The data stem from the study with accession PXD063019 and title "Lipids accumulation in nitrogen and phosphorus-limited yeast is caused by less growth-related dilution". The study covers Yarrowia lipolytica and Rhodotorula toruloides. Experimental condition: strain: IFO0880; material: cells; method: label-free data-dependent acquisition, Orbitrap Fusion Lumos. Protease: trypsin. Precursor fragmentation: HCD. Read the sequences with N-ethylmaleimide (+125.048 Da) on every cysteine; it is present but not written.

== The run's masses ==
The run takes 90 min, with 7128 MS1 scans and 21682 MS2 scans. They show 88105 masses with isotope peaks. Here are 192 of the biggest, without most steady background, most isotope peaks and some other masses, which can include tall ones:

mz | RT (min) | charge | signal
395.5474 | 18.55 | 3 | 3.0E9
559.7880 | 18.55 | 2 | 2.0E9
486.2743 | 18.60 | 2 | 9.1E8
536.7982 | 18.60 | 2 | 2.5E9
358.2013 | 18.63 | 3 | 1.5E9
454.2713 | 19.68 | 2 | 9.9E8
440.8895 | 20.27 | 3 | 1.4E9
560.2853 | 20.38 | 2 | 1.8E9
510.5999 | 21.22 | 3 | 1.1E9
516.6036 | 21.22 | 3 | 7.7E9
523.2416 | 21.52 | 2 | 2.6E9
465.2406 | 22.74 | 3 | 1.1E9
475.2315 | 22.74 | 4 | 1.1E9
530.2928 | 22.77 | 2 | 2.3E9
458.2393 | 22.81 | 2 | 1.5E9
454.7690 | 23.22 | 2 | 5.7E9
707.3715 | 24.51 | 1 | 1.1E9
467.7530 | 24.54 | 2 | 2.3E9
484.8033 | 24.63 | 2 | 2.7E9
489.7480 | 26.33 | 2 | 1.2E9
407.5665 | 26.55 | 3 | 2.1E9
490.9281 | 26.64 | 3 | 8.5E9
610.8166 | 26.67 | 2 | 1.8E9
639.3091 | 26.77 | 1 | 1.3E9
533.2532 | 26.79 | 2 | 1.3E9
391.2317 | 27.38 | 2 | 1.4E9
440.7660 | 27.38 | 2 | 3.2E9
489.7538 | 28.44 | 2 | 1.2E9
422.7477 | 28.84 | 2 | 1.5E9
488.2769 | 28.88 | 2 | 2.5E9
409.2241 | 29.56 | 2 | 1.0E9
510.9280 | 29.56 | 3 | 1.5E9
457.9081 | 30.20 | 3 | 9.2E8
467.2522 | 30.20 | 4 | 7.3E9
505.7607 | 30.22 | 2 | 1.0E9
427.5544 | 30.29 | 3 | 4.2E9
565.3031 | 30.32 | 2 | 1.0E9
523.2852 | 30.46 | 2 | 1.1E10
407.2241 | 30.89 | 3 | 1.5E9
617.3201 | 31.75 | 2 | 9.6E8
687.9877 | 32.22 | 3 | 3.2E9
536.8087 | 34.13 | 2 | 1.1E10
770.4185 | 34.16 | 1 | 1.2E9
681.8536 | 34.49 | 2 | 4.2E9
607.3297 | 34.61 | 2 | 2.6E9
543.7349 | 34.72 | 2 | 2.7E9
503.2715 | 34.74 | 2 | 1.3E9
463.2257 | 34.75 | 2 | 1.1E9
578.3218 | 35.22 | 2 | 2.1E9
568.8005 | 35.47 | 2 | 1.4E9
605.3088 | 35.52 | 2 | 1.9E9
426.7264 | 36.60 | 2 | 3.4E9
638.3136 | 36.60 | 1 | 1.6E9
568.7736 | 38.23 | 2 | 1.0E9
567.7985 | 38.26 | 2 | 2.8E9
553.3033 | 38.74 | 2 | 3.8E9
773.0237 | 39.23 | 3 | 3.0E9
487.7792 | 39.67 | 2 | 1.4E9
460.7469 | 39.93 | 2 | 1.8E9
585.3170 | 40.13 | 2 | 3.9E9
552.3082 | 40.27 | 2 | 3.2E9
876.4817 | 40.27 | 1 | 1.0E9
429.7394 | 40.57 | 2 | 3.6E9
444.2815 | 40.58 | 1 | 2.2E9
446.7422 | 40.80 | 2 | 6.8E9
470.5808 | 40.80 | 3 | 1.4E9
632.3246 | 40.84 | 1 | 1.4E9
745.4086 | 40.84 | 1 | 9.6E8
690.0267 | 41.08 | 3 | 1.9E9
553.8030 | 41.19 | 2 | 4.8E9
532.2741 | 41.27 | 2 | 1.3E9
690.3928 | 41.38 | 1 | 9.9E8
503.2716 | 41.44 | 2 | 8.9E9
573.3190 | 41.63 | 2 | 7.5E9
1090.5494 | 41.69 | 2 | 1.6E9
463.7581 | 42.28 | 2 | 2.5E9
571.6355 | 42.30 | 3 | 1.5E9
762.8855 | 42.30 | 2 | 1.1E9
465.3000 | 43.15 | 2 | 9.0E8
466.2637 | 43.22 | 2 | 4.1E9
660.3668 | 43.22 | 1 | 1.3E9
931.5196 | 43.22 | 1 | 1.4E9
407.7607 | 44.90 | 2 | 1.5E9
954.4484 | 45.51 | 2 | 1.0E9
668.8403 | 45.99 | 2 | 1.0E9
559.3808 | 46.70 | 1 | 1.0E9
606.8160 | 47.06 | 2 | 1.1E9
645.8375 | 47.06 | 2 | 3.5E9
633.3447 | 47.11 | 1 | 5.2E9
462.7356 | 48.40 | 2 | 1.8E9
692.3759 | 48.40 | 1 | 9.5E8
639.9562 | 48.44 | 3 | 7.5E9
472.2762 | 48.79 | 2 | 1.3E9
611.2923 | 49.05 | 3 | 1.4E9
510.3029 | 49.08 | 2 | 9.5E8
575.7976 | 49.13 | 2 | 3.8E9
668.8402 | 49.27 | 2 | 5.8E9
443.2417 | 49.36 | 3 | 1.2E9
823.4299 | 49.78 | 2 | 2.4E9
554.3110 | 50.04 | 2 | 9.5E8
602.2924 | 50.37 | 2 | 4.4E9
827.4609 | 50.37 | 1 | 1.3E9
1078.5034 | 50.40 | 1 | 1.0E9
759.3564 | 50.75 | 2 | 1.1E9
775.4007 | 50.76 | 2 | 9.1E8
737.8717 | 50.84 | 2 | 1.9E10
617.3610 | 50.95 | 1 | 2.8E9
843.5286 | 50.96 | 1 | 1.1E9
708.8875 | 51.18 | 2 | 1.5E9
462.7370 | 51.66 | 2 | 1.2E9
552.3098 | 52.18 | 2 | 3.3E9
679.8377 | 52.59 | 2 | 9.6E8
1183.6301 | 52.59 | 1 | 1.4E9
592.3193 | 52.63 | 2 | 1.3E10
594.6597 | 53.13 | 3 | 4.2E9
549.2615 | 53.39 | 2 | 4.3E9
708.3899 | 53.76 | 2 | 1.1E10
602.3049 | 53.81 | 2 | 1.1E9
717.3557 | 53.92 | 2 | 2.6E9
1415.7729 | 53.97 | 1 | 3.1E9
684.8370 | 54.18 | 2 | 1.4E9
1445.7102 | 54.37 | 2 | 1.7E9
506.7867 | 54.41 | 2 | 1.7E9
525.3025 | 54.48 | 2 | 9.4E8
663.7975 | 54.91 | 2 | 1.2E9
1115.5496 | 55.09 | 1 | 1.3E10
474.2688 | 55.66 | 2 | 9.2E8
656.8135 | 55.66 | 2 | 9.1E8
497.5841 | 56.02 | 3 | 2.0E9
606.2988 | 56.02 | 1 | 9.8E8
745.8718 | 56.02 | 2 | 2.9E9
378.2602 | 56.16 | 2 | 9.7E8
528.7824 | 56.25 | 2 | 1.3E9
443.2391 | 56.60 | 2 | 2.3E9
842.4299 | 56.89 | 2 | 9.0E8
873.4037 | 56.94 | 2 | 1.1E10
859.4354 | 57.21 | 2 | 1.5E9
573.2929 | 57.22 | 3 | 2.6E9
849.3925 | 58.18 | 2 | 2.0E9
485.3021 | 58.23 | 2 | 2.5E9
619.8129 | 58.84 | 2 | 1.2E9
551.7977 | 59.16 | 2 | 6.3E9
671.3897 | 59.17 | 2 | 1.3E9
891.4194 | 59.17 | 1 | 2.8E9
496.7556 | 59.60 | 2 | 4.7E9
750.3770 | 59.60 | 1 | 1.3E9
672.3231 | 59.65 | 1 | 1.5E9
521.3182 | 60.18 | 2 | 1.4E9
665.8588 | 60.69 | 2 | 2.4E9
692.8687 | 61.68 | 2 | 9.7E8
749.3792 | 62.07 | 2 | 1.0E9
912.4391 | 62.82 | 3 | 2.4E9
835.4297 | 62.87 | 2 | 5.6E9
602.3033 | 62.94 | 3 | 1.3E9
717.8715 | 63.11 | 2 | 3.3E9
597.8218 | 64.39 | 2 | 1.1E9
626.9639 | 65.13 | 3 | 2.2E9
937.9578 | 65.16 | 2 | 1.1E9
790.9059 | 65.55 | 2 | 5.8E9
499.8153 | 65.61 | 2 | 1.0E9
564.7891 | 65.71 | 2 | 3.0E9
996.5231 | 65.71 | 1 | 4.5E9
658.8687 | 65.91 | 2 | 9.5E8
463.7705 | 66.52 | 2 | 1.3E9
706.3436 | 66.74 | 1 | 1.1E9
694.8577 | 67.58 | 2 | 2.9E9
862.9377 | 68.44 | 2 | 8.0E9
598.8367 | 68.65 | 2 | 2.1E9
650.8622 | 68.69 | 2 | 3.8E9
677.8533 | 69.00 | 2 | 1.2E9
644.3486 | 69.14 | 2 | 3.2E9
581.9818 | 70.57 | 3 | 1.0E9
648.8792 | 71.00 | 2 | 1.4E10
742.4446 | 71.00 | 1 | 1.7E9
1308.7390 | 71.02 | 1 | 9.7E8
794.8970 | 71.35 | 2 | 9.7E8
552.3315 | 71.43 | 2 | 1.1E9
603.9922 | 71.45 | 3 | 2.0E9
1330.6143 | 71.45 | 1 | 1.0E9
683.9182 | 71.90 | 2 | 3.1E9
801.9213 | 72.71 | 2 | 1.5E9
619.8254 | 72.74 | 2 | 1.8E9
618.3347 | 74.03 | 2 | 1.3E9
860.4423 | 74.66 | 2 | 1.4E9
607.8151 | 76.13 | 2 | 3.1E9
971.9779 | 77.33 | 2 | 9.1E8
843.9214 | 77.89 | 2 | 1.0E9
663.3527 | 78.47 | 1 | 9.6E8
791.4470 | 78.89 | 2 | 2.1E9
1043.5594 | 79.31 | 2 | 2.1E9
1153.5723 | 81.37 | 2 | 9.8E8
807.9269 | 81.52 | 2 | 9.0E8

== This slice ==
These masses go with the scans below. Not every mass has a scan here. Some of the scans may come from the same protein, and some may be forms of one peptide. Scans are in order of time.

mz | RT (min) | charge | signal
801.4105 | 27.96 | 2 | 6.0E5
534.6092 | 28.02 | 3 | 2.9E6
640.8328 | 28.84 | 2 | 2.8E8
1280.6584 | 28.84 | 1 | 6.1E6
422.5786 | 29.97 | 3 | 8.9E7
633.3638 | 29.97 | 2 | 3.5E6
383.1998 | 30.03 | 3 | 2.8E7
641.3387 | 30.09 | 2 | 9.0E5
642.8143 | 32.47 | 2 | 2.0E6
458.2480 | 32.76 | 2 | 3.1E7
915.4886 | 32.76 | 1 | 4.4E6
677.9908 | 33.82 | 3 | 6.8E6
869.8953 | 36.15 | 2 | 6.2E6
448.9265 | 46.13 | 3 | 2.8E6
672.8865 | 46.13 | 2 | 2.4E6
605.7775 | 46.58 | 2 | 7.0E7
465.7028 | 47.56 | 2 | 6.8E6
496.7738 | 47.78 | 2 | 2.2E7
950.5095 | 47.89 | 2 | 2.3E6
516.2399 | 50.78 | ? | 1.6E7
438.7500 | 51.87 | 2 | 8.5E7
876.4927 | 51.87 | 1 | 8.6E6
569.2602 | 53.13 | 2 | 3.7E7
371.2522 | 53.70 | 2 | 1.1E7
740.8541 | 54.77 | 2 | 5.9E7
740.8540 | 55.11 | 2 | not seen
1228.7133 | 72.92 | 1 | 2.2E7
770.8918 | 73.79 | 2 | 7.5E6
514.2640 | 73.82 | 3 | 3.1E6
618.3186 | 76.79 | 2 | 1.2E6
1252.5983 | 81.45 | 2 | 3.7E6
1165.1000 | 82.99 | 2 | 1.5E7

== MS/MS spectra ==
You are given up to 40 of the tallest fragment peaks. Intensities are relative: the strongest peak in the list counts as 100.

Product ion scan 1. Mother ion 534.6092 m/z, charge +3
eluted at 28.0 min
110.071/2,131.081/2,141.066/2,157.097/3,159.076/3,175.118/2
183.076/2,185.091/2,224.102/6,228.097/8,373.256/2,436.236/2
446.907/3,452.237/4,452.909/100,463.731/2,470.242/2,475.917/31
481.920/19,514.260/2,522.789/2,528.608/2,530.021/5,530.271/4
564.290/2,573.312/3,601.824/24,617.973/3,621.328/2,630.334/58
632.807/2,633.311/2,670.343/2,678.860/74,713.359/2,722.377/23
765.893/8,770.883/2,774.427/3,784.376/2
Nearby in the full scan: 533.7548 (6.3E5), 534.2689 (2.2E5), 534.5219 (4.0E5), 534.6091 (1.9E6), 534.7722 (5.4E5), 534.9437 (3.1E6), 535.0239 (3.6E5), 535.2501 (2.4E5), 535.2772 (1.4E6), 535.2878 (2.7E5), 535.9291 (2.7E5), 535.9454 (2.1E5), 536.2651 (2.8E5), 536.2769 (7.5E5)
Assigned peaks: y1 +R 175.118, y5 564.290, y7 +PI 774.427, y9²⁺ +NR 522.789, y10²⁺ +T 573.312, y11²⁺ +G 601.824, y12²⁺ +G 630.334, y13²⁺ +P 678.860, y13³⁺ 452.909, y14²⁺ +S 722.377, y14³⁺ 481.920, y15²⁺ +S 765.893, b2 +AS 159.076, y12-H2O²⁺ 621.328, y13-NH3²⁺ 670.343, b2-H2O 141.066, b3-H2O 228.097, a2 131.081, parent-H2O³⁺ 528.608, int SP-CO 157.097, int SP 185.091
Proposed peptide: ASSPGGTNRPIGQGFR
Confidence: 0.99

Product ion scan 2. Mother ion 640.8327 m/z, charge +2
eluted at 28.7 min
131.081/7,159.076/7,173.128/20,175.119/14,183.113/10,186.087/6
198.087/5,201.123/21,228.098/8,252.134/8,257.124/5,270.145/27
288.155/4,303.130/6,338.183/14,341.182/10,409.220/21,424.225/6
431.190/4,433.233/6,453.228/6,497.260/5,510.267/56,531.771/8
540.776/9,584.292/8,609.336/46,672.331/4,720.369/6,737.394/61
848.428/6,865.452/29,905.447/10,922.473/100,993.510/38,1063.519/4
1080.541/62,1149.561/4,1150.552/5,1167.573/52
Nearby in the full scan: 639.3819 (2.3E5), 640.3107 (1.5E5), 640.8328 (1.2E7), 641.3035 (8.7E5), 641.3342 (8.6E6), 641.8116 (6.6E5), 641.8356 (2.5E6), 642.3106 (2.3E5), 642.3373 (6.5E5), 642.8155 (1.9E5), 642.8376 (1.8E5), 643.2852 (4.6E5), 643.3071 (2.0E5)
Assigned peaks: y1 +R 175.119, y2 +Y 338.183, y3 +A 409.220, y4 +T 510.267, y5 +V 609.336, y6 +Q 737.394, y7 +Q 865.452, y7²⁺ 433.233, y8 +G 922.473, y9 +A 993.510, y9²⁺ 497.260, y10 +S 1080.541, y10²⁺ 540.776, y11 +S 1167.573, y11²⁺ 584.292, b2 +IS 201.123, b3 +S 288.155, b7 672.331, y6-NH3 720.369, y7-NH3 848.428, y7-H2O²⁺ 424.225, y8-NH3 905.447, y8-NH3²⁺ 453.228, y10-NH3 1063.519, y10-H2O²⁺ 531.771, y11-H2O 1149.561, y11-NH3 1150.552, b2-H2O 183.113, b3-H2O 270.145, b4-H2O 341.182, a2 173.128, int SA-CO 131.081, int SA 159.076, int GQ 186.087, int QQ 257.124, int SSAG 303.130
Proposed peptide: ISSAGQQVTAYR
Confidence: 0.99

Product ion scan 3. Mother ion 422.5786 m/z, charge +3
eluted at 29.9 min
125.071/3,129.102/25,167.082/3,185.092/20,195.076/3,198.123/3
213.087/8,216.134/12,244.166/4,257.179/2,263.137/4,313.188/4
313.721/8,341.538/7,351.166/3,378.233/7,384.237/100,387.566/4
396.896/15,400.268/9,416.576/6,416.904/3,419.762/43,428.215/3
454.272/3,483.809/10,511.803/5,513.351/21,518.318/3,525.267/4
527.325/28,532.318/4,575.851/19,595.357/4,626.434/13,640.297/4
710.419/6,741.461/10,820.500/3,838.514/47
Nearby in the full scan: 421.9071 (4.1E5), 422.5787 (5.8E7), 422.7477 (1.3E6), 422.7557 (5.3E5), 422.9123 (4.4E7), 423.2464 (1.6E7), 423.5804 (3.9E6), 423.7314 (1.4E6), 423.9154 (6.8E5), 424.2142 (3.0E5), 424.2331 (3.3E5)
Assigned peaks: y2 +PK 244.166, y3 +R 400.268, y4 +L 513.351, y4²⁺ 257.179, y5 +L 626.434, y5²⁺ 313.721, y6 +D 741.461, y7 +P 838.514, y7²⁺ 419.762, y8²⁺ +K 483.809, y9²⁺ +S 527.325, y10²⁺ +P 575.851, y10³⁺ 384.237, b2 +DP 213.087, b4 +SK 428.215, b5 +P 525.267, b5²⁺ 263.137, b6 +D 640.297, y1-H2O 129.102, y7-H2O 820.500, y9-H2O²⁺ 518.318, b2-H2O 195.076, a2 185.092, parent-H2O³⁺ 416.576, parent-NH3³⁺ 416.904, int SK-H2O 198.123, int SK 216.134, int PSK 313.188, int PDLLR 595.357
Proposed peptide: DPSKPDLLRPK
Confidence: 0.99

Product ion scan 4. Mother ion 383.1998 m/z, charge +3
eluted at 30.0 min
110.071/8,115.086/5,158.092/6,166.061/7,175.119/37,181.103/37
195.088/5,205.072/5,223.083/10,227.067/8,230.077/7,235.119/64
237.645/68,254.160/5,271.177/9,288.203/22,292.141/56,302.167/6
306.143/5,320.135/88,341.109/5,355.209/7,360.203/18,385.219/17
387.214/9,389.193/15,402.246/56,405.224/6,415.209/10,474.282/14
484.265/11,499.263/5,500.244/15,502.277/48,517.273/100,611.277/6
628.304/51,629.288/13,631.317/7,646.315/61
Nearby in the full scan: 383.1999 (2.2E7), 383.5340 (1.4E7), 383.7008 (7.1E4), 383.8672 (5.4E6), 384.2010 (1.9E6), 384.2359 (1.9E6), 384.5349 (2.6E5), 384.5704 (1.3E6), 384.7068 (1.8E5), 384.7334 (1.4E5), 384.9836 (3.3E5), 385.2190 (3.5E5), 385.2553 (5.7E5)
Assigned peaks: y1 +R 175.119, y2 +L 288.203, y3 +N 402.246, y4 +D 517.273, y5 +E 646.315, b2 +PH 235.119, b3 +G 292.141, b4 +P 389.193, b5 +L 502.277, b6 +E 631.317, y1-NH3 158.092, y2-NH3 271.177, y3-NH3 385.219, y4-H2O 499.263, y4-NH3 500.244, y5-H2O 628.304, y5-NH3 629.288, b5-H2O 484.265, a5 474.282, int HG 195.088, int DN 230.077, int HGPL 405.224, Imm-H 110.071
Proposed peptide: PHGPLEDNLR
Confidence: 0.99

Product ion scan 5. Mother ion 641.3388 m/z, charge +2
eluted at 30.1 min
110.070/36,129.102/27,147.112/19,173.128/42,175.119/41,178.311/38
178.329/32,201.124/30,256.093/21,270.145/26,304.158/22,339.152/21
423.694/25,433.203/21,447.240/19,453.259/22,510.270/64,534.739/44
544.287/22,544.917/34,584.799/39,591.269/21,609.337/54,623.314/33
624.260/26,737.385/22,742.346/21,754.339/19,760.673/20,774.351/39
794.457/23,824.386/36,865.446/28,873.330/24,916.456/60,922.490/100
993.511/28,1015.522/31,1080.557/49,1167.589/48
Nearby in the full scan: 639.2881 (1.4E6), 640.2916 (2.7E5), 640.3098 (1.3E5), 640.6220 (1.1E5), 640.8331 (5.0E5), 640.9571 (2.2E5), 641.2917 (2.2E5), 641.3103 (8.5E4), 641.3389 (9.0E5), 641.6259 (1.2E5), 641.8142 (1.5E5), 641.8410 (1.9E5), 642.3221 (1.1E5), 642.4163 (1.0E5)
Assigned peaks: y1 +R 175.119, y4 +TAY 510.270, y5 +V 609.337, y6 +Q 737.385, y7 +Q 865.446, y8 +G 922.490, y9 +A 993.511, y10 +S 1080.557, y11 +S 1167.589, b2 +IS 201.124, b3-H2O 270.145, a2 173.128
Proposed peptide: ISSAGQQVTAYR as its M+1 isotope
Confidence: 0.90

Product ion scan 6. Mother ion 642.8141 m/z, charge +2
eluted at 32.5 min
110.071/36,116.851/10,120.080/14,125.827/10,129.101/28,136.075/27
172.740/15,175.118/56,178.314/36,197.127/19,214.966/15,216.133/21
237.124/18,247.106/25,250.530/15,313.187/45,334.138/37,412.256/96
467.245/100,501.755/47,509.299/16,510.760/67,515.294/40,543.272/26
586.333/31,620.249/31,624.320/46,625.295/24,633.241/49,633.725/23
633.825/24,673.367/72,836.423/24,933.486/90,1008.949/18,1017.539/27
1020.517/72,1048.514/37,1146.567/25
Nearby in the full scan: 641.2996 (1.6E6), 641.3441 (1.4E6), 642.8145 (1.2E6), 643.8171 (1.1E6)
Assigned peaks: y1 +R 175.118, y5 515.294, y6 +A 586.333, y7 +S 673.367, y8 +Y 836.423, y9 +P 933.486, y9²⁺ 467.245, y10 +S 1020.517, y10²⁺ 510.760, y10-H2O²⁺ 501.755, b2-H2O 247.106, b3-H2O 334.138, a2 237.124, Imm-Y 136.075
Proposed peptide: YTSPYSAPTAAR
Confidence: 0.99

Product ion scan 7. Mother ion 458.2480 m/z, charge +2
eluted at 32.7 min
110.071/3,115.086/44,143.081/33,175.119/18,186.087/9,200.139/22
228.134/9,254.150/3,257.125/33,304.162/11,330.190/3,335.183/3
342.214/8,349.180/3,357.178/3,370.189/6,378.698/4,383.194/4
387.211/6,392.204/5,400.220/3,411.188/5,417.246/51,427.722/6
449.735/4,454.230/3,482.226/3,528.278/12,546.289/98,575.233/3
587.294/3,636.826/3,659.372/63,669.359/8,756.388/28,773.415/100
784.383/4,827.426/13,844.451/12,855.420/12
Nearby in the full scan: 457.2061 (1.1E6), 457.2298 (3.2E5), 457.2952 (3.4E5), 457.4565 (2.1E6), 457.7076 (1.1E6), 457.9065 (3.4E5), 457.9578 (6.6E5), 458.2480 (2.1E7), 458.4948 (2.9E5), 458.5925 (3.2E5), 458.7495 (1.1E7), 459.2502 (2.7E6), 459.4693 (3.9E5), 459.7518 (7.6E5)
Assigned peaks: y1 +R 175.119, y2 +E 304.162, y3 +L 417.246, y4 +E 546.289, y5 +L 659.372, y5²⁺ 330.190, y6 +N 773.415, y6²⁺ 387.211, y7 +A 844.451, b2 +AA 143.081, b3 +N 257.125, y3-NH3 400.220, y4-H2O 528.278, y6-NH3 756.388, y6-NH3²⁺ 378.698, y7-NH3 827.426, b5-NH3 482.226, a2 115.086, parent-NH3²⁺ 449.735, int AN 186.087, int NL-CO 200.139, int NL 228.134, int NLE 357.178
Proposed peptide: AANLELER
Confidence: 0.99

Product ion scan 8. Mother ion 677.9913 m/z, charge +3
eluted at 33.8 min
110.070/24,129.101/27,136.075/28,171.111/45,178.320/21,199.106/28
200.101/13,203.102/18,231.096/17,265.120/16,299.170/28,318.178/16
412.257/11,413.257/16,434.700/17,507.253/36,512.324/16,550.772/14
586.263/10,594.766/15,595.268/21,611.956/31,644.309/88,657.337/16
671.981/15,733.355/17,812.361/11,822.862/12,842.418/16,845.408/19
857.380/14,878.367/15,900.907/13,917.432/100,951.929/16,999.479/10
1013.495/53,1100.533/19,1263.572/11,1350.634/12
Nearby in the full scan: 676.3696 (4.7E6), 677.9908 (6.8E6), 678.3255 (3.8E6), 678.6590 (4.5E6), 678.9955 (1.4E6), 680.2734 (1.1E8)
Assigned peaks: y6 657.337, y8 +ST 845.408, y10 +PA 1013.495, y10²⁺ 507.253, y11 +S 1100.533, y11²⁺ 550.772, y12 +Y 1263.572, y13 +S 1350.634, y16²⁺ +DSA 812.361, y18²⁺ +PL 917.432, y18³⁺ 611.956, y19³⁺ +P 644.309, b2 +TP 199.106, y1-H2O 129.101, a2 171.111, parent-H2O³⁺ 671.981, int QA 200.101, Imm-H 110.070, Imm-Y 136.075
Proposed peptide: TPPLDSASYSPASTHSSQAK
Confidence: 0.90

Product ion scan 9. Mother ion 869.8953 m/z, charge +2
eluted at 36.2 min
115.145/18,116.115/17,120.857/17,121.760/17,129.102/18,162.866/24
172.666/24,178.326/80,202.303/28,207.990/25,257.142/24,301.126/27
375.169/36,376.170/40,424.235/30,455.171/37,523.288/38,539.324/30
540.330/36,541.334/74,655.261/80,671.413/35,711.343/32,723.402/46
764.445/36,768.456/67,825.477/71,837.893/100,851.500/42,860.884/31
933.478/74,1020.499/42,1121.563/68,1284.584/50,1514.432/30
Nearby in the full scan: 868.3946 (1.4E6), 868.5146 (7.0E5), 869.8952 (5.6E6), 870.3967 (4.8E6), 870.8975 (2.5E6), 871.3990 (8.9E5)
Assigned peaks: y9 933.478, y10 +S 1020.499, y11 +T 1121.563, y13²⁺ +HY 711.343, b3 +[Acetyl]-M[Oxidation]QH 455.171, parent-CH4SO²⁺ 837.893, parent-H2O²⁺ 860.884
Proposed peptide: [Acetyl]-M[Oxidation]QHYTSPYSAPTAAR
Confidence: 0.90

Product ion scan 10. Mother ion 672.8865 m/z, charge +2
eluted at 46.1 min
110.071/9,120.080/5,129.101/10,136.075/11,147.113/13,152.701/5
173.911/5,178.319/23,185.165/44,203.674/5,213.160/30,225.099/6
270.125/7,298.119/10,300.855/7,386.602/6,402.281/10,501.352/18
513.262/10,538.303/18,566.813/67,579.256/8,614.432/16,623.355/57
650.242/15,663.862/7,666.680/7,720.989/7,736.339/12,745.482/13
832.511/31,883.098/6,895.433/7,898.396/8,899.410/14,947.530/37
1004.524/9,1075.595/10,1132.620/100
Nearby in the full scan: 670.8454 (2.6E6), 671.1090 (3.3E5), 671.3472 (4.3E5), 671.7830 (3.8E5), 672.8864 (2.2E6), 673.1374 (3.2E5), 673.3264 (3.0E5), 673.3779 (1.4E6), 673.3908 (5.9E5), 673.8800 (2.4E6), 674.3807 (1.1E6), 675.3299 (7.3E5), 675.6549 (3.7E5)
Assigned peaks: y1 +K 147.113, y3 +VR 402.281, y4 +V 501.352, y5 +L 614.432, y6 +M 745.482, y7 +S 832.511, y8 +D 947.530, y9 +Q 1075.595, y9²⁺ 538.303, y10 +G 1132.620, y10²⁺ 566.813, y11²⁺ +L 623.355, b2 +VL 213.160, b5 +GQD 513.262, y1-H2O 129.101, a2 185.165
Proposed peptide: VLGQDSMLVVRK
Confidence: 0.99

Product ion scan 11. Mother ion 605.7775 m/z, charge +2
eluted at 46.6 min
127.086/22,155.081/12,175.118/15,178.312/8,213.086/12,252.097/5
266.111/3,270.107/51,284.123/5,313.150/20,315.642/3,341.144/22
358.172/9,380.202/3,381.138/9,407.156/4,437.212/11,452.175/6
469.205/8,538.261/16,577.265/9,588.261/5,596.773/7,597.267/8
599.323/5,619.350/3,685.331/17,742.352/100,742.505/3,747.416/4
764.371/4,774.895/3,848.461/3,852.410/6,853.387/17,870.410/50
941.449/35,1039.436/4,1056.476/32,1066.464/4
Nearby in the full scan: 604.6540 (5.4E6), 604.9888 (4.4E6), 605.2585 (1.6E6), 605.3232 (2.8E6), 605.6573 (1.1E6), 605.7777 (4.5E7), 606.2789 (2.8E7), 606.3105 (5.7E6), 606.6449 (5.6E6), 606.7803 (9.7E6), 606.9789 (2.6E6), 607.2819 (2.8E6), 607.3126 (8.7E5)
Assigned peaks: y1 +R 175.118, y3 +FD 437.212, y4 +T 538.261, y5 +F 685.331, y6 +G 742.352, y7 +Q 870.410, y8 +A 941.449, y9 +D 1056.476, y10²⁺ +P 577.265, b2 +GP 155.081, b3 +D 270.107, b4 +A 341.144, b5 +Q 469.205, y7-H2O 852.410, y7-NH3 853.387, y9-NH3 1039.436, b3-H2O 252.097, b5-NH3 452.175, a2 127.086, a4 313.150, parent-H2O²⁺ 596.773, parent-NH3²⁺ 597.267, int PD 213.086, int PDA 284.123
Proposed peptide: GPDAQGFTFDR
Confidence: 0.99

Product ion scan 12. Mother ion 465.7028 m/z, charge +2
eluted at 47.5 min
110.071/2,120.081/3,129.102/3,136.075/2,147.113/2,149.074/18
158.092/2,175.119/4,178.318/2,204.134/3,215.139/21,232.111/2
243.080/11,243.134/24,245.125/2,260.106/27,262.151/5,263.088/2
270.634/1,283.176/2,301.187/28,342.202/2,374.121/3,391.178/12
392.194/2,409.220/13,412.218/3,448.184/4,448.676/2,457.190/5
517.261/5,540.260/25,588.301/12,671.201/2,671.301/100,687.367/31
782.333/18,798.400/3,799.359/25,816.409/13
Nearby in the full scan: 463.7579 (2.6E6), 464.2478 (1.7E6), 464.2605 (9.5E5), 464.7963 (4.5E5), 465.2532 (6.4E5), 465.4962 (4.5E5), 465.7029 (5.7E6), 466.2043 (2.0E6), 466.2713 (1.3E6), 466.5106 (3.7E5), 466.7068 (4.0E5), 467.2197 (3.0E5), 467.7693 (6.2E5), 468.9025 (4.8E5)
Assigned peaks: y1 +R 175.119, y2 +S 262.151, y3 +F 409.220, y4 +M 540.260, y4²⁺ 270.634, y5 +M 671.301, y6 +Q 799.359, b2 +MQ 260.106, y1-NH3 158.092, y2-NH3 245.125, y3-NH3 392.194, y6-NH3 782.333, y6-H2O²⁺ 391.178, b2-NH3 243.080, b3-NH3 374.121, a2 232.111, parent-NH3²⁺ 457.190, int MM 263.088, Imm-F 120.081
Proposed peptide: MQMMFSR
Confidence: 0.99

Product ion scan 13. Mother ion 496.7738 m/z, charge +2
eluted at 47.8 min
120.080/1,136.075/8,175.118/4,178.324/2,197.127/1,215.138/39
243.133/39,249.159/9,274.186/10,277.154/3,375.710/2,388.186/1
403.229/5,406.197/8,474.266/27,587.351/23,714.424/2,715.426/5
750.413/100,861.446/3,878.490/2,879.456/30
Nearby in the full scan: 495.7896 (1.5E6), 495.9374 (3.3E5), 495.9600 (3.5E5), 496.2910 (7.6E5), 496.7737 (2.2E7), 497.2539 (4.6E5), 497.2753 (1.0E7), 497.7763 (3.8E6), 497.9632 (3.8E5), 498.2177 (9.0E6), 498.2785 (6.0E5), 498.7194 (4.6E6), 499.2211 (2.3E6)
Assigned peaks: y1 +R 175.118, y2 +V 274.186, y3 +E 403.229, y4 +A 474.266, y5 +L 587.351, y6 +Y 750.413, y6²⁺ 375.710, y7 +E 879.456, b2 +IE 243.133, b3 +Y 406.197, y7-H2O 861.446, b3-H2O 388.186, a2 215.138, int YL-CO 249.159, int YL 277.154, Imm-Y 136.075
Proposed peptide: IEYLAEVR
Confidence: 0.99

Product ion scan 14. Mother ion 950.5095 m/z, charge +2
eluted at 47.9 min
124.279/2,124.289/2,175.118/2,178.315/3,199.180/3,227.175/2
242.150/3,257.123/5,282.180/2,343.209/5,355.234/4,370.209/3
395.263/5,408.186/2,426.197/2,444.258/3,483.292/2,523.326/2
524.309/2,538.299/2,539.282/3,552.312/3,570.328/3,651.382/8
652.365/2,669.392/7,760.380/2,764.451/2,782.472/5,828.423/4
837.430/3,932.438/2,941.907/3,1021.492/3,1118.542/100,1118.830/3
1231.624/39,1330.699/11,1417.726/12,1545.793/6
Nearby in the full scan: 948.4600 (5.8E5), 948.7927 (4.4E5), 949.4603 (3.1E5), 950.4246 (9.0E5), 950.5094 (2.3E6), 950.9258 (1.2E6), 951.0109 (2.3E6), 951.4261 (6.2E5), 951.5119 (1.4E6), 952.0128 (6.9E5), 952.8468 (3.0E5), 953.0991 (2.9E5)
Assigned peaks: y1 +R 175.118, y3 +PA 343.209, y4 +T 444.258, y11 1021.492, y12 +P 1118.542, y13 +L 1231.624, y14 +V 1330.699, y15 +S 1417.726, y16 +Q 1545.793, y17²⁺ +Q 837.430, b2 +IL 227.175, b3 +Q 355.234, b4 +Q 483.292, b5 +S 570.328, b6 +V 669.392, b7 +L 782.472, y17-H2O²⁺ 828.423, b5-H2O 552.312, b6-H2O 651.382, b6-NH3 652.365, a2 199.180, int LQ 242.150, int QQ 257.123, int LQQ 370.209
Proposed peptide: ILQQSVLPSSSSSAATPAR
Confidence: 0.99

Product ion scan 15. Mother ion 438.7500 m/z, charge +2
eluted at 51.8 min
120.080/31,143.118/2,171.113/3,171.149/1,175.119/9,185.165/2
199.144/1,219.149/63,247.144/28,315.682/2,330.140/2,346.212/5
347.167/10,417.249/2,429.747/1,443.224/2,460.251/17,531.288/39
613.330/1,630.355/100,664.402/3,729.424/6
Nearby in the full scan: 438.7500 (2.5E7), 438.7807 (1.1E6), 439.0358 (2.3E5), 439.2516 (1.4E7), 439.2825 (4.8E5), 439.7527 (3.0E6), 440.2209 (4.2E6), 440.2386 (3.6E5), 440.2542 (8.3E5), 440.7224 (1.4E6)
Assigned peaks: y1 +R 175.119, y3 +GD 347.167, y4 +L 460.251, y5 +A 531.288, y6 +V 630.355, y6²⁺ 315.682, y7 +V 729.424, b2 +FV 247.144, b3 +V 346.212, b4 +A 417.249, y3-NH3 330.140, y4-NH3 443.224, y6-NH3 613.330, a2 219.149, parent-H2O²⁺ 429.747, int VA-CO 143.118, int VA 171.113, int VV-CO 171.149, int VV 199.144, Imm-F 120.080
Proposed peptide: FVVALGDR
Confidence: 0.99

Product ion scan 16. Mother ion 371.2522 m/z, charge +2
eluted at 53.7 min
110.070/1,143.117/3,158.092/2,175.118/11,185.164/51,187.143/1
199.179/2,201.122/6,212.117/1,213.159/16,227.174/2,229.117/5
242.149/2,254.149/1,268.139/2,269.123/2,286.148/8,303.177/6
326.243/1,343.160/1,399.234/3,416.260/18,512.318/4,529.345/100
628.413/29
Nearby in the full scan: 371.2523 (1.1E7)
Assigned peaks: y1 +R 175.118, y3 +GA 303.177, y4 +L 416.260, y5 +L 529.345, y6 +V 628.413, b2 +LV 213.159, b3 +L 326.243, y1-NH3 158.092, y3-NH3 286.148, y4-NH3 399.234, y5-NH3 512.318, a2 185.164, int LL-CO 199.179, int LL 227.174, int LGA 242.149
Proposed peptide: LVLLGAR
Confidence: 0.85

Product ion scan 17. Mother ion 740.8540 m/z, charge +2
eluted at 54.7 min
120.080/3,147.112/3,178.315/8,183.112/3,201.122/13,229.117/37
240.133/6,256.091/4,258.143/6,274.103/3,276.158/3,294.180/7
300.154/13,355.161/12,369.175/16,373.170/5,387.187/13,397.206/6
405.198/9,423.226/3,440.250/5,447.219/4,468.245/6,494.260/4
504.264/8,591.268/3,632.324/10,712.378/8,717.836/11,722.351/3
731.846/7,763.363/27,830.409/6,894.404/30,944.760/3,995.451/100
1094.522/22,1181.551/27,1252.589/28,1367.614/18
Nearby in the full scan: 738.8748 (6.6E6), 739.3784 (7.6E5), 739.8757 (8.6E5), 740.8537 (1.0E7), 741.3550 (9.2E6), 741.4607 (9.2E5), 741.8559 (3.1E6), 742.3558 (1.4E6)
Assigned peaks: y1 +K 147.112, y2 +E 276.158, y3 +E 405.198, y4 +V 504.264, y5 +Q 632.324, y6 +M 763.363, y7 +M 894.404, y8 +T 995.451, y9 +V 1094.522, y10 +S 1181.551, y11 +A 1252.589, y12 +D 1367.614, b2 +ID 229.117, b3 +A 300.154, b4 +S 387.187, y2-H2O 258.143, b4-H2O 369.175, b5-H2O 468.245, a2 201.122, parent-H2O²⁺ 731.846, int DAS-H2O 256.091, int DAS 274.103, int DASV 373.170
Proposed peptide: IDASVTMMQVEEK
Confidence: 0.99

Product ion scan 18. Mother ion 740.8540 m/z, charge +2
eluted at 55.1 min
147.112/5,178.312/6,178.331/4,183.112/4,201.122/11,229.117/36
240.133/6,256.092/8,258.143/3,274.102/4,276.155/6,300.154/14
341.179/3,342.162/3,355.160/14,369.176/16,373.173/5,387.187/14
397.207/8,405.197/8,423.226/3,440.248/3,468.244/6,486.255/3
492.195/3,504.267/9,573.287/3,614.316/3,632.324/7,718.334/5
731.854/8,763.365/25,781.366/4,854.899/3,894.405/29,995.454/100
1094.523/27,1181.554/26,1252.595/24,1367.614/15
The same precursor as scan 17 and at about the same time. Recurring here: that scan's y5, y6, y7, y8, y9, y10, y11 and y12.
Assigned peaks: y1 +K 147.112, y2 +E 276.155, y3 +E 405.197, y4 +V 504.267, y5 +Q 632.324, y6 +M 763.365, y7 +M 894.405, y8 +T 995.454, y9 +V 1094.523, y10 +S 1181.554, y11 +A 1252.595, y12 +D 1367.614, b2 +ID 229.117, b3 +A 300.154, b4 +S 387.187, b5 +V 486.255, y2-H2O 258.143, y5-H2O 614.316, b4-H2O 369.176, b5-H2O 468.244, a2 201.122, parent-H2O²⁺ 731.854, int DAS-H2O 256.092, int DAS 274.102, int DASV 373.173, int TMMQ 492.195
Proposed peptide: IDASVTMMQVEEK
Confidence: 0.99

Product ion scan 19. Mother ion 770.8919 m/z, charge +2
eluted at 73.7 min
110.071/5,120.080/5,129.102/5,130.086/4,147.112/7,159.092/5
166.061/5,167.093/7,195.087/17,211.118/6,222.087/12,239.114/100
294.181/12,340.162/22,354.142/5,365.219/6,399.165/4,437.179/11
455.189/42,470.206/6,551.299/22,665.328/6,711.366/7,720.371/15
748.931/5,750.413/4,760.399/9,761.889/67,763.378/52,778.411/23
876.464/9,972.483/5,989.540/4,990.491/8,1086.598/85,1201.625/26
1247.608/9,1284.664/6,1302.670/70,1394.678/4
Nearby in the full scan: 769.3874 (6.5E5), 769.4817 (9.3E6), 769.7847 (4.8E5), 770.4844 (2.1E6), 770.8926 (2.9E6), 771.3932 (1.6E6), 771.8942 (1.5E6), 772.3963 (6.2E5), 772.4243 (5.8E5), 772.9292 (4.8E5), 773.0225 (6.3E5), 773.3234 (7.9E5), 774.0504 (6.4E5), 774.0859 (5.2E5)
Assigned peaks: y1 +K 147.112, y2 +F 294.181, y3 +A 365.219, y4 +W 551.299, y6 +PD 763.378, y7 +L 876.464, y8 +L 989.540, y9 +P 1086.598, y10 +D 1201.625, y11 +T 1302.670, y12²⁺ +H 720.371, b2 +TH 239.114, b3 +T 340.162, b4 +D 455.189, b6 +PL 665.328, b7 +L 778.411, b9 +PD 990.491, b11 +WA 1247.608, b12 +F 1394.678, y1-H2O 129.102, y1-NH3 130.086, y11-H2O 1284.664, y12-H2O²⁺ 711.366, b4-H2O 437.179, b7-H2O 760.399, b9-H2O 972.483, a2 211.118, a7 750.413, parent-H2O²⁺ 761.889, int HTD 354.142, int PDW 399.165, int PDWA 470.206, Imm-H 110.071, Imm-F 120.080, Imm-W 159.092
Proposed peptide: THTDPLLPDWAFK
Confidence: 0.99

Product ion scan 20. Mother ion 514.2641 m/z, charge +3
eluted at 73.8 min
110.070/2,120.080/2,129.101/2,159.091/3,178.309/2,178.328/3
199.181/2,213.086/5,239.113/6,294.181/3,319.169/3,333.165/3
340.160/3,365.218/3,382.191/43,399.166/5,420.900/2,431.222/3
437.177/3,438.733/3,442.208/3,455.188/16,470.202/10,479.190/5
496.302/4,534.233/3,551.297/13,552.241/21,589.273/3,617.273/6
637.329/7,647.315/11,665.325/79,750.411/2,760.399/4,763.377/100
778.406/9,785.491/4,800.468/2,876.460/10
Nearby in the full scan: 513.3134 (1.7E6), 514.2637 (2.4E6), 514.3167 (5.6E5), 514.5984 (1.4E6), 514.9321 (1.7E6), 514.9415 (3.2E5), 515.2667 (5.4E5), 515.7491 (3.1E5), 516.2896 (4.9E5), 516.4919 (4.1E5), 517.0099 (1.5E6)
The same neutral mass as scan 19, at another charge and at about the same time. Shared peaks include scan 19's b4, b6, b7, y2, y3, y4, y6 and y7.
Assigned peaks: y2 +FK 294.181, y3 +A 365.218, y4 +W 551.297, y6 +PD 763.377, y6²⁺ 382.191, y7 +L 876.460, y7²⁺ 438.733, b2 +TH 239.113, b3 +T 340.160, b4 +D 455.188, b5 +P 552.241, b6 +L 665.325, b6²⁺ 333.165, b7 +L 778.406, y1-H2O 129.101, b4-H2O 437.177, b5-H2O 534.233, b6-H2O 647.315, b7-H2O 760.399, a6 637.329, a7 750.411, int DP 213.086, int PDW 399.166, int PDWA 470.202, int PDWAF 617.273, Imm-H 110.070, Imm-F 120.080, Imm-W 159.091
Proposed peptide: THTDPLLPDWAFK
Confidence: 0.99

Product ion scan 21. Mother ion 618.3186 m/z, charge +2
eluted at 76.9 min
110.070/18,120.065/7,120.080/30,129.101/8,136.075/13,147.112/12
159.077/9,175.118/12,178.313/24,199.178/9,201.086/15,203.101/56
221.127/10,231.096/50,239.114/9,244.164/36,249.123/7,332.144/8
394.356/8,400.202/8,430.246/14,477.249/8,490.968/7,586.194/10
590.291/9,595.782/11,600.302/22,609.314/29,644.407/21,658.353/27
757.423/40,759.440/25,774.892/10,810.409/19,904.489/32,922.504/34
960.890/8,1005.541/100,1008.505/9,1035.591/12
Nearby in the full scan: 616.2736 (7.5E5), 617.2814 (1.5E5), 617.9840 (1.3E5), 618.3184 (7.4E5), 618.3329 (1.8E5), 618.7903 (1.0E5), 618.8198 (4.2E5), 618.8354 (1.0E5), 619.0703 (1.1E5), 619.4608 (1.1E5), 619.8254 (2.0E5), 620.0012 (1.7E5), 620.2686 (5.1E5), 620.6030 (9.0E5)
Assigned peaks: y1 +K 147.112, y2 +P 244.164, y3 +W 430.246, y5 +DL 658.353, y6 +V 757.423, y7 +F 904.489, y8 +T 1005.541, b2 +TE 231.096, b3 +T 332.144, y1-H2O 129.101, a2 203.101, parent-H2O²⁺ 609.314, int TF-CO 221.127, int TF 249.123, Imm-F 120.080
Proposed peptide: TETFVDLWPK
Confidence: 0.99

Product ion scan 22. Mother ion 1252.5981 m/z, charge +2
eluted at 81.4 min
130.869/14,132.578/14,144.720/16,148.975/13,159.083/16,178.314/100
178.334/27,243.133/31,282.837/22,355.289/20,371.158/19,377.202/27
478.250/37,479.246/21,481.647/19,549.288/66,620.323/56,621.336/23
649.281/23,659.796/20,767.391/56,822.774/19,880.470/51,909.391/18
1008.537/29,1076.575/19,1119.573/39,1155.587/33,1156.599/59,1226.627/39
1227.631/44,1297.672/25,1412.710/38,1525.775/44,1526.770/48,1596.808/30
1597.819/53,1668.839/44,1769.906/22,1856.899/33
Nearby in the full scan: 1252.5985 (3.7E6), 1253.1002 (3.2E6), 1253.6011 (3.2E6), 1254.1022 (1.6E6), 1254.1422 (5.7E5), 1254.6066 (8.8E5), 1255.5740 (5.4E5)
Assigned peaks: y3 +TEK 377.202, y4 +T 478.250, y5 +A 549.288, y6 +A 620.323, y7 +F 767.391, y8 +I 880.470, y9 +Q 1008.537, y10 +F 1155.587, y11 +A 1226.627, y12 +A 1297.672, y14 +NN 1525.775, y15 +A 1596.808, b2 +LE 243.133, b5 +YDQ 649.281, y11 iso1 1227.631, y14 iso1 1526.770, y15 iso1 1597.819
Proposed peptide: LEYDQSTAANNAAFQIFAATTEK
Confidence: 0.99

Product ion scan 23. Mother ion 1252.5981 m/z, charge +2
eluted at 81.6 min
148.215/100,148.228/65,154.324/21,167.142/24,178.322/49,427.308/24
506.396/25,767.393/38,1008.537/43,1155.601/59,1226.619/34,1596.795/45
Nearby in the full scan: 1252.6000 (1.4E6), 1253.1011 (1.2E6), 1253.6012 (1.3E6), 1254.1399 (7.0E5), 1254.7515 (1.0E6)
The same precursor as scan 22 and at about the same time. Shared peaks include scan 22's y7, y9, y10, y11 and y15.
Assigned peaks: y7 767.393, y9 +QI 1008.537, y10 +F 1155.601, y11 +A 1226.619, y15 1596.795
Proposed peptide: LEYDQSTAANNAAFQIFAATTEK
Confidence: 0.60

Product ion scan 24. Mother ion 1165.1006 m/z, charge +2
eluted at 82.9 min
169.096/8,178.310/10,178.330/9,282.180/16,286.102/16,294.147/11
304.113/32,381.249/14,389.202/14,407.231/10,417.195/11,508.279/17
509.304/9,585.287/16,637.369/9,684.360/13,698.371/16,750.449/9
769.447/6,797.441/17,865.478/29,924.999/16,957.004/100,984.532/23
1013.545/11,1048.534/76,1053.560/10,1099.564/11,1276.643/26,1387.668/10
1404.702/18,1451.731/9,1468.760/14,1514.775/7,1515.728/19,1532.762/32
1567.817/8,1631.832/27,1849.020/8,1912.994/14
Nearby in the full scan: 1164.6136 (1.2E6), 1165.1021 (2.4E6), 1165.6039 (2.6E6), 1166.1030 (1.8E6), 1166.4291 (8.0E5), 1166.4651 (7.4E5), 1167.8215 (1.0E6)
Assigned peaks: y2 +M[Oxidation]K 294.147, y3 +L 407.231, y4 +T 508.279, y9 1048.534, y11 +LD 1276.643, y12 +Q 1404.702, y13 +Q 1532.762, y14 +V 1631.832, y17 +PAL 1912.994, y17²⁺ 957.004, y18²⁺ +I 1013.545, b3 +STD 304.113, b4 +I 417.195, b6 +PA 585.287, b7 +L 698.371, b8 +V 797.441, b10 +QQ 1053.560, y9-CH4SO 984.532, y10-CH4SO 1099.564, y12-NH3 1387.668, y13-CH4SO 1468.760, y13-NH3 1515.728, y17-CH4SO²⁺ 924.999, b3-H2O 286.102, a4 389.202, a8 769.447, int PA 169.096, int IPA 282.180, int PALV 381.249, int PALVQ 509.304, int PALVQQ 637.369
Proposed peptide: STDIPALVQQLDPSEQVTLM[Oxidation]K
Confidence: 0.99

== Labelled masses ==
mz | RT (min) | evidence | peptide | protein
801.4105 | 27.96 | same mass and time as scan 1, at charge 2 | ASSPGGTNRPIGQGFR | FGENESH: predicted gene_2.432 protein (A0A0K3C9S6)
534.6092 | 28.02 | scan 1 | ASSPGGTNRPIGQGFR | FGENESH: predicted gene_2.432 protein (A0A0K3C9S6)
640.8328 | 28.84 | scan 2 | ISSAGQQVTAYR | Dolichyl-phosphate-mannose--protein mannosyltransferase (A0A2T0AFD7)
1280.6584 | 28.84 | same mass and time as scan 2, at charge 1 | ISSAGQQVTAYR | Dolichyl-phosphate-mannose--protein mannosyltransferase (A0A2T0AFD7)
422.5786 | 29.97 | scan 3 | DPSKPDLLRPK | Dolichyl-phosphate-mannose--protein mannosyltransferase (A0A2T0AFD7)
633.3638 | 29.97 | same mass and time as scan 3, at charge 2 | DPSKPDLLRPK | Dolichyl-phosphate-mannose--protein mannosyltransferase (A0A2T0AFD7)
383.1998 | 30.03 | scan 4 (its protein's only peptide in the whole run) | PHGPLEDNLR | Uncharacterized protein (A0A0K3C9G5) (rests on one peptide)
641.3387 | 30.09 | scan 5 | ISSAGQQVTAYR as its M+1 isotope | Dolichyl-phosphate-mannose--protein mannosyltransferase (A0A2T0AFD7)
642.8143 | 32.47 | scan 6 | YTSPYSAPTAAR | Capsule protein, glycosyltransferase family 69 protein (A0A511KAS6)
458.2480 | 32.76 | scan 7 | AANLELER | Kinesin-like protein (A0A0K3C9B0)
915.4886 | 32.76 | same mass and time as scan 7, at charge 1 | AANLELER | Kinesin-like protein (A0A0K3C9B0)
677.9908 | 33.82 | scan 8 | TPPLDSASYSPASTHSSQAK | FGENESH: predicted gene_2.432 protein (A0A0K3C9S6)
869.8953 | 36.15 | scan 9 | [Acetyl]-M[Oxidation]QHYTSPYSAPTAAR | Capsule protein, glycosyltransferase family 69 protein (A0A511KAS6)
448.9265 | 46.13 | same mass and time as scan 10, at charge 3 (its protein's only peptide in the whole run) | VLGQDSMLVVRK | Peptidyl-prolyl cis-trans isomerase (A0A061AW48) (rests on one peptide)
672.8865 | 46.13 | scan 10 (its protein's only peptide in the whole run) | VLGQDSMLVVRK | Peptidyl-prolyl cis-trans isomerase (A0A061AW48) (rests on one peptide)
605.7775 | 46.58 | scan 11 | GPDAQGFTFDR | Kinesin-like protein (A0A0K3C9B0)
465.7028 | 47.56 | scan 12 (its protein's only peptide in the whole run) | MQMMFSR | Mediator of RNA polymerase II transcription subunit 6 (A0A0K3CCT0) (rests on one peptide)
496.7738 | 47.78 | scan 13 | IEYLAEVR | Capsule protein, glycosyltransferase family 69 protein (A0A511KAS6)
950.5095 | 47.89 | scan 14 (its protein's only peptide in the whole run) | ILQQSVLPSSSSSAATPAR | Mitochondrial carrier domain-containing protein (A0A2T0A327) (rests on one peptide)
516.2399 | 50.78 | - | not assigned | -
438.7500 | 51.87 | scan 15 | FVVALGDR | 26S proteasome regulatory subunit 7 homolog (A0A2T0A6J9)
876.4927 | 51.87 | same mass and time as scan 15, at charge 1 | FVVALGDR | 26S proteasome regulatory subunit 7 homolog (A0A2T0A6J9)
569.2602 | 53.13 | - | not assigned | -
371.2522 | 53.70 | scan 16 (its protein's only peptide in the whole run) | LVLLGAR | BY PROTMAP: gi|342321599|gb|EGU13532.1| Proteophosphoglycan ppg4 [Rhodotorula glutinis ATCC 204091] (A0A0K3CMN0) (rests on one peptide)
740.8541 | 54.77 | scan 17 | IDASVTMMQVEEK | 26S proteasome regulatory subunit 7 homolog (A0A2T0A6J9)
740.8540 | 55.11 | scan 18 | IDASVTMMQVEEK | 26S proteasome regulatory subunit 7 homolog (A0A2T0A6J9)
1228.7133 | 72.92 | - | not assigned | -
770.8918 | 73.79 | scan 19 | THTDPLLPDWAFK | Dolichyl-phosphate-mannose--protein mannosyltransferase (A0A2T0AFD7)
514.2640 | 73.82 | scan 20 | THTDPLLPDWAFK | Dolichyl-phosphate-mannose--protein mannosyltransferase (A0A2T0AFD7)
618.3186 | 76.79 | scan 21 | TETFVDLWPK | BY PROTMAP: gi|472588021|gb|EMS25517.1| NAD dependent oxidoreductase [Rhodosporidium toruloides NP11] gi|647401475|emb|CDR47738.1| RHTO0S15e01354g1_1 [Rhodosporidium toruloides] (A0A0K3CHW3)
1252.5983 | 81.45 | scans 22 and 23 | LEYDQSTAANNAAFQIFAATTEK | BY PROTMAP: gi|472588021|gb|EMS25517.1| NAD dependent oxidoreductase [Rhodosporidium toruloides NP11] gi|647401475|emb|CDR47738.1| RHTO0S15e01354g1_1 [Rhodosporidium toruloides] (A0A0K3CHW3)
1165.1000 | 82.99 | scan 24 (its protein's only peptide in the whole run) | STDIPALVQQLDPSEQVTLM[Oxidation]K | Actin-related protein 2/3 complex subunit 5 (A0A0K3CMY7) (rests on one peptide)

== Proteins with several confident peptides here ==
- Scans 1 and 8: 2 peptides of FGENESH: predicted gene_2.432 protein (FGENESH: predicted gene_2.432, A0A0K3C9S6). These scans cover residues 17-36 and 292-307 of its 1254 residues.
- Scans 2, 3, 5, 19 and 20: 3 peptides of Dolichyl-phosphate-mannose--protein mannosyltransferase (AAT19DRAFT_12121, A0A2T0AFD7). These scans cover residues 403-414, 527-539 and 564-574 of its 808 residues.
- Scans 6, 9 and 13: 3 peptides of Capsule protein, glycosyltransferase family 69 protein (Rt10032_c02g1112, A0A511KAS6). These scans cover residues 1-15 and 288-295 of its 572 residues.
- Scans 7 and 11: 2 peptides of Kinesin-like protein (FGENESH: predicted gene_3.616, A0A0K3C9B0). These scans cover residues 49-59 and 733-740 of its 951 residues.
- Scans 15, 17 and 18: 2 peptides of 26S proteasome regulatory subunit 7 homolog (AAT19DRAFT_15192, A0A2T0A6J9). These scans cover residues 137-144 and 173-185 of its 449 residues.
- Scans 21 and 22: 2 peptides of BY PROTMAP: gi|472588021|gb|EMS25517.1| NAD dependent oxidoreductase [Rhodosporidium toruloides NP11] gi|647401475|emb|CDR47738.1| RHTO0S15e01354g1_1 [Rhodosporidium toruloides] (FGENESH: predicted gene_7.478, A0A0K3CHW3). These scans cover residues 219-241 and 254-263 of its 377 residues. Scan 23 may belong here too.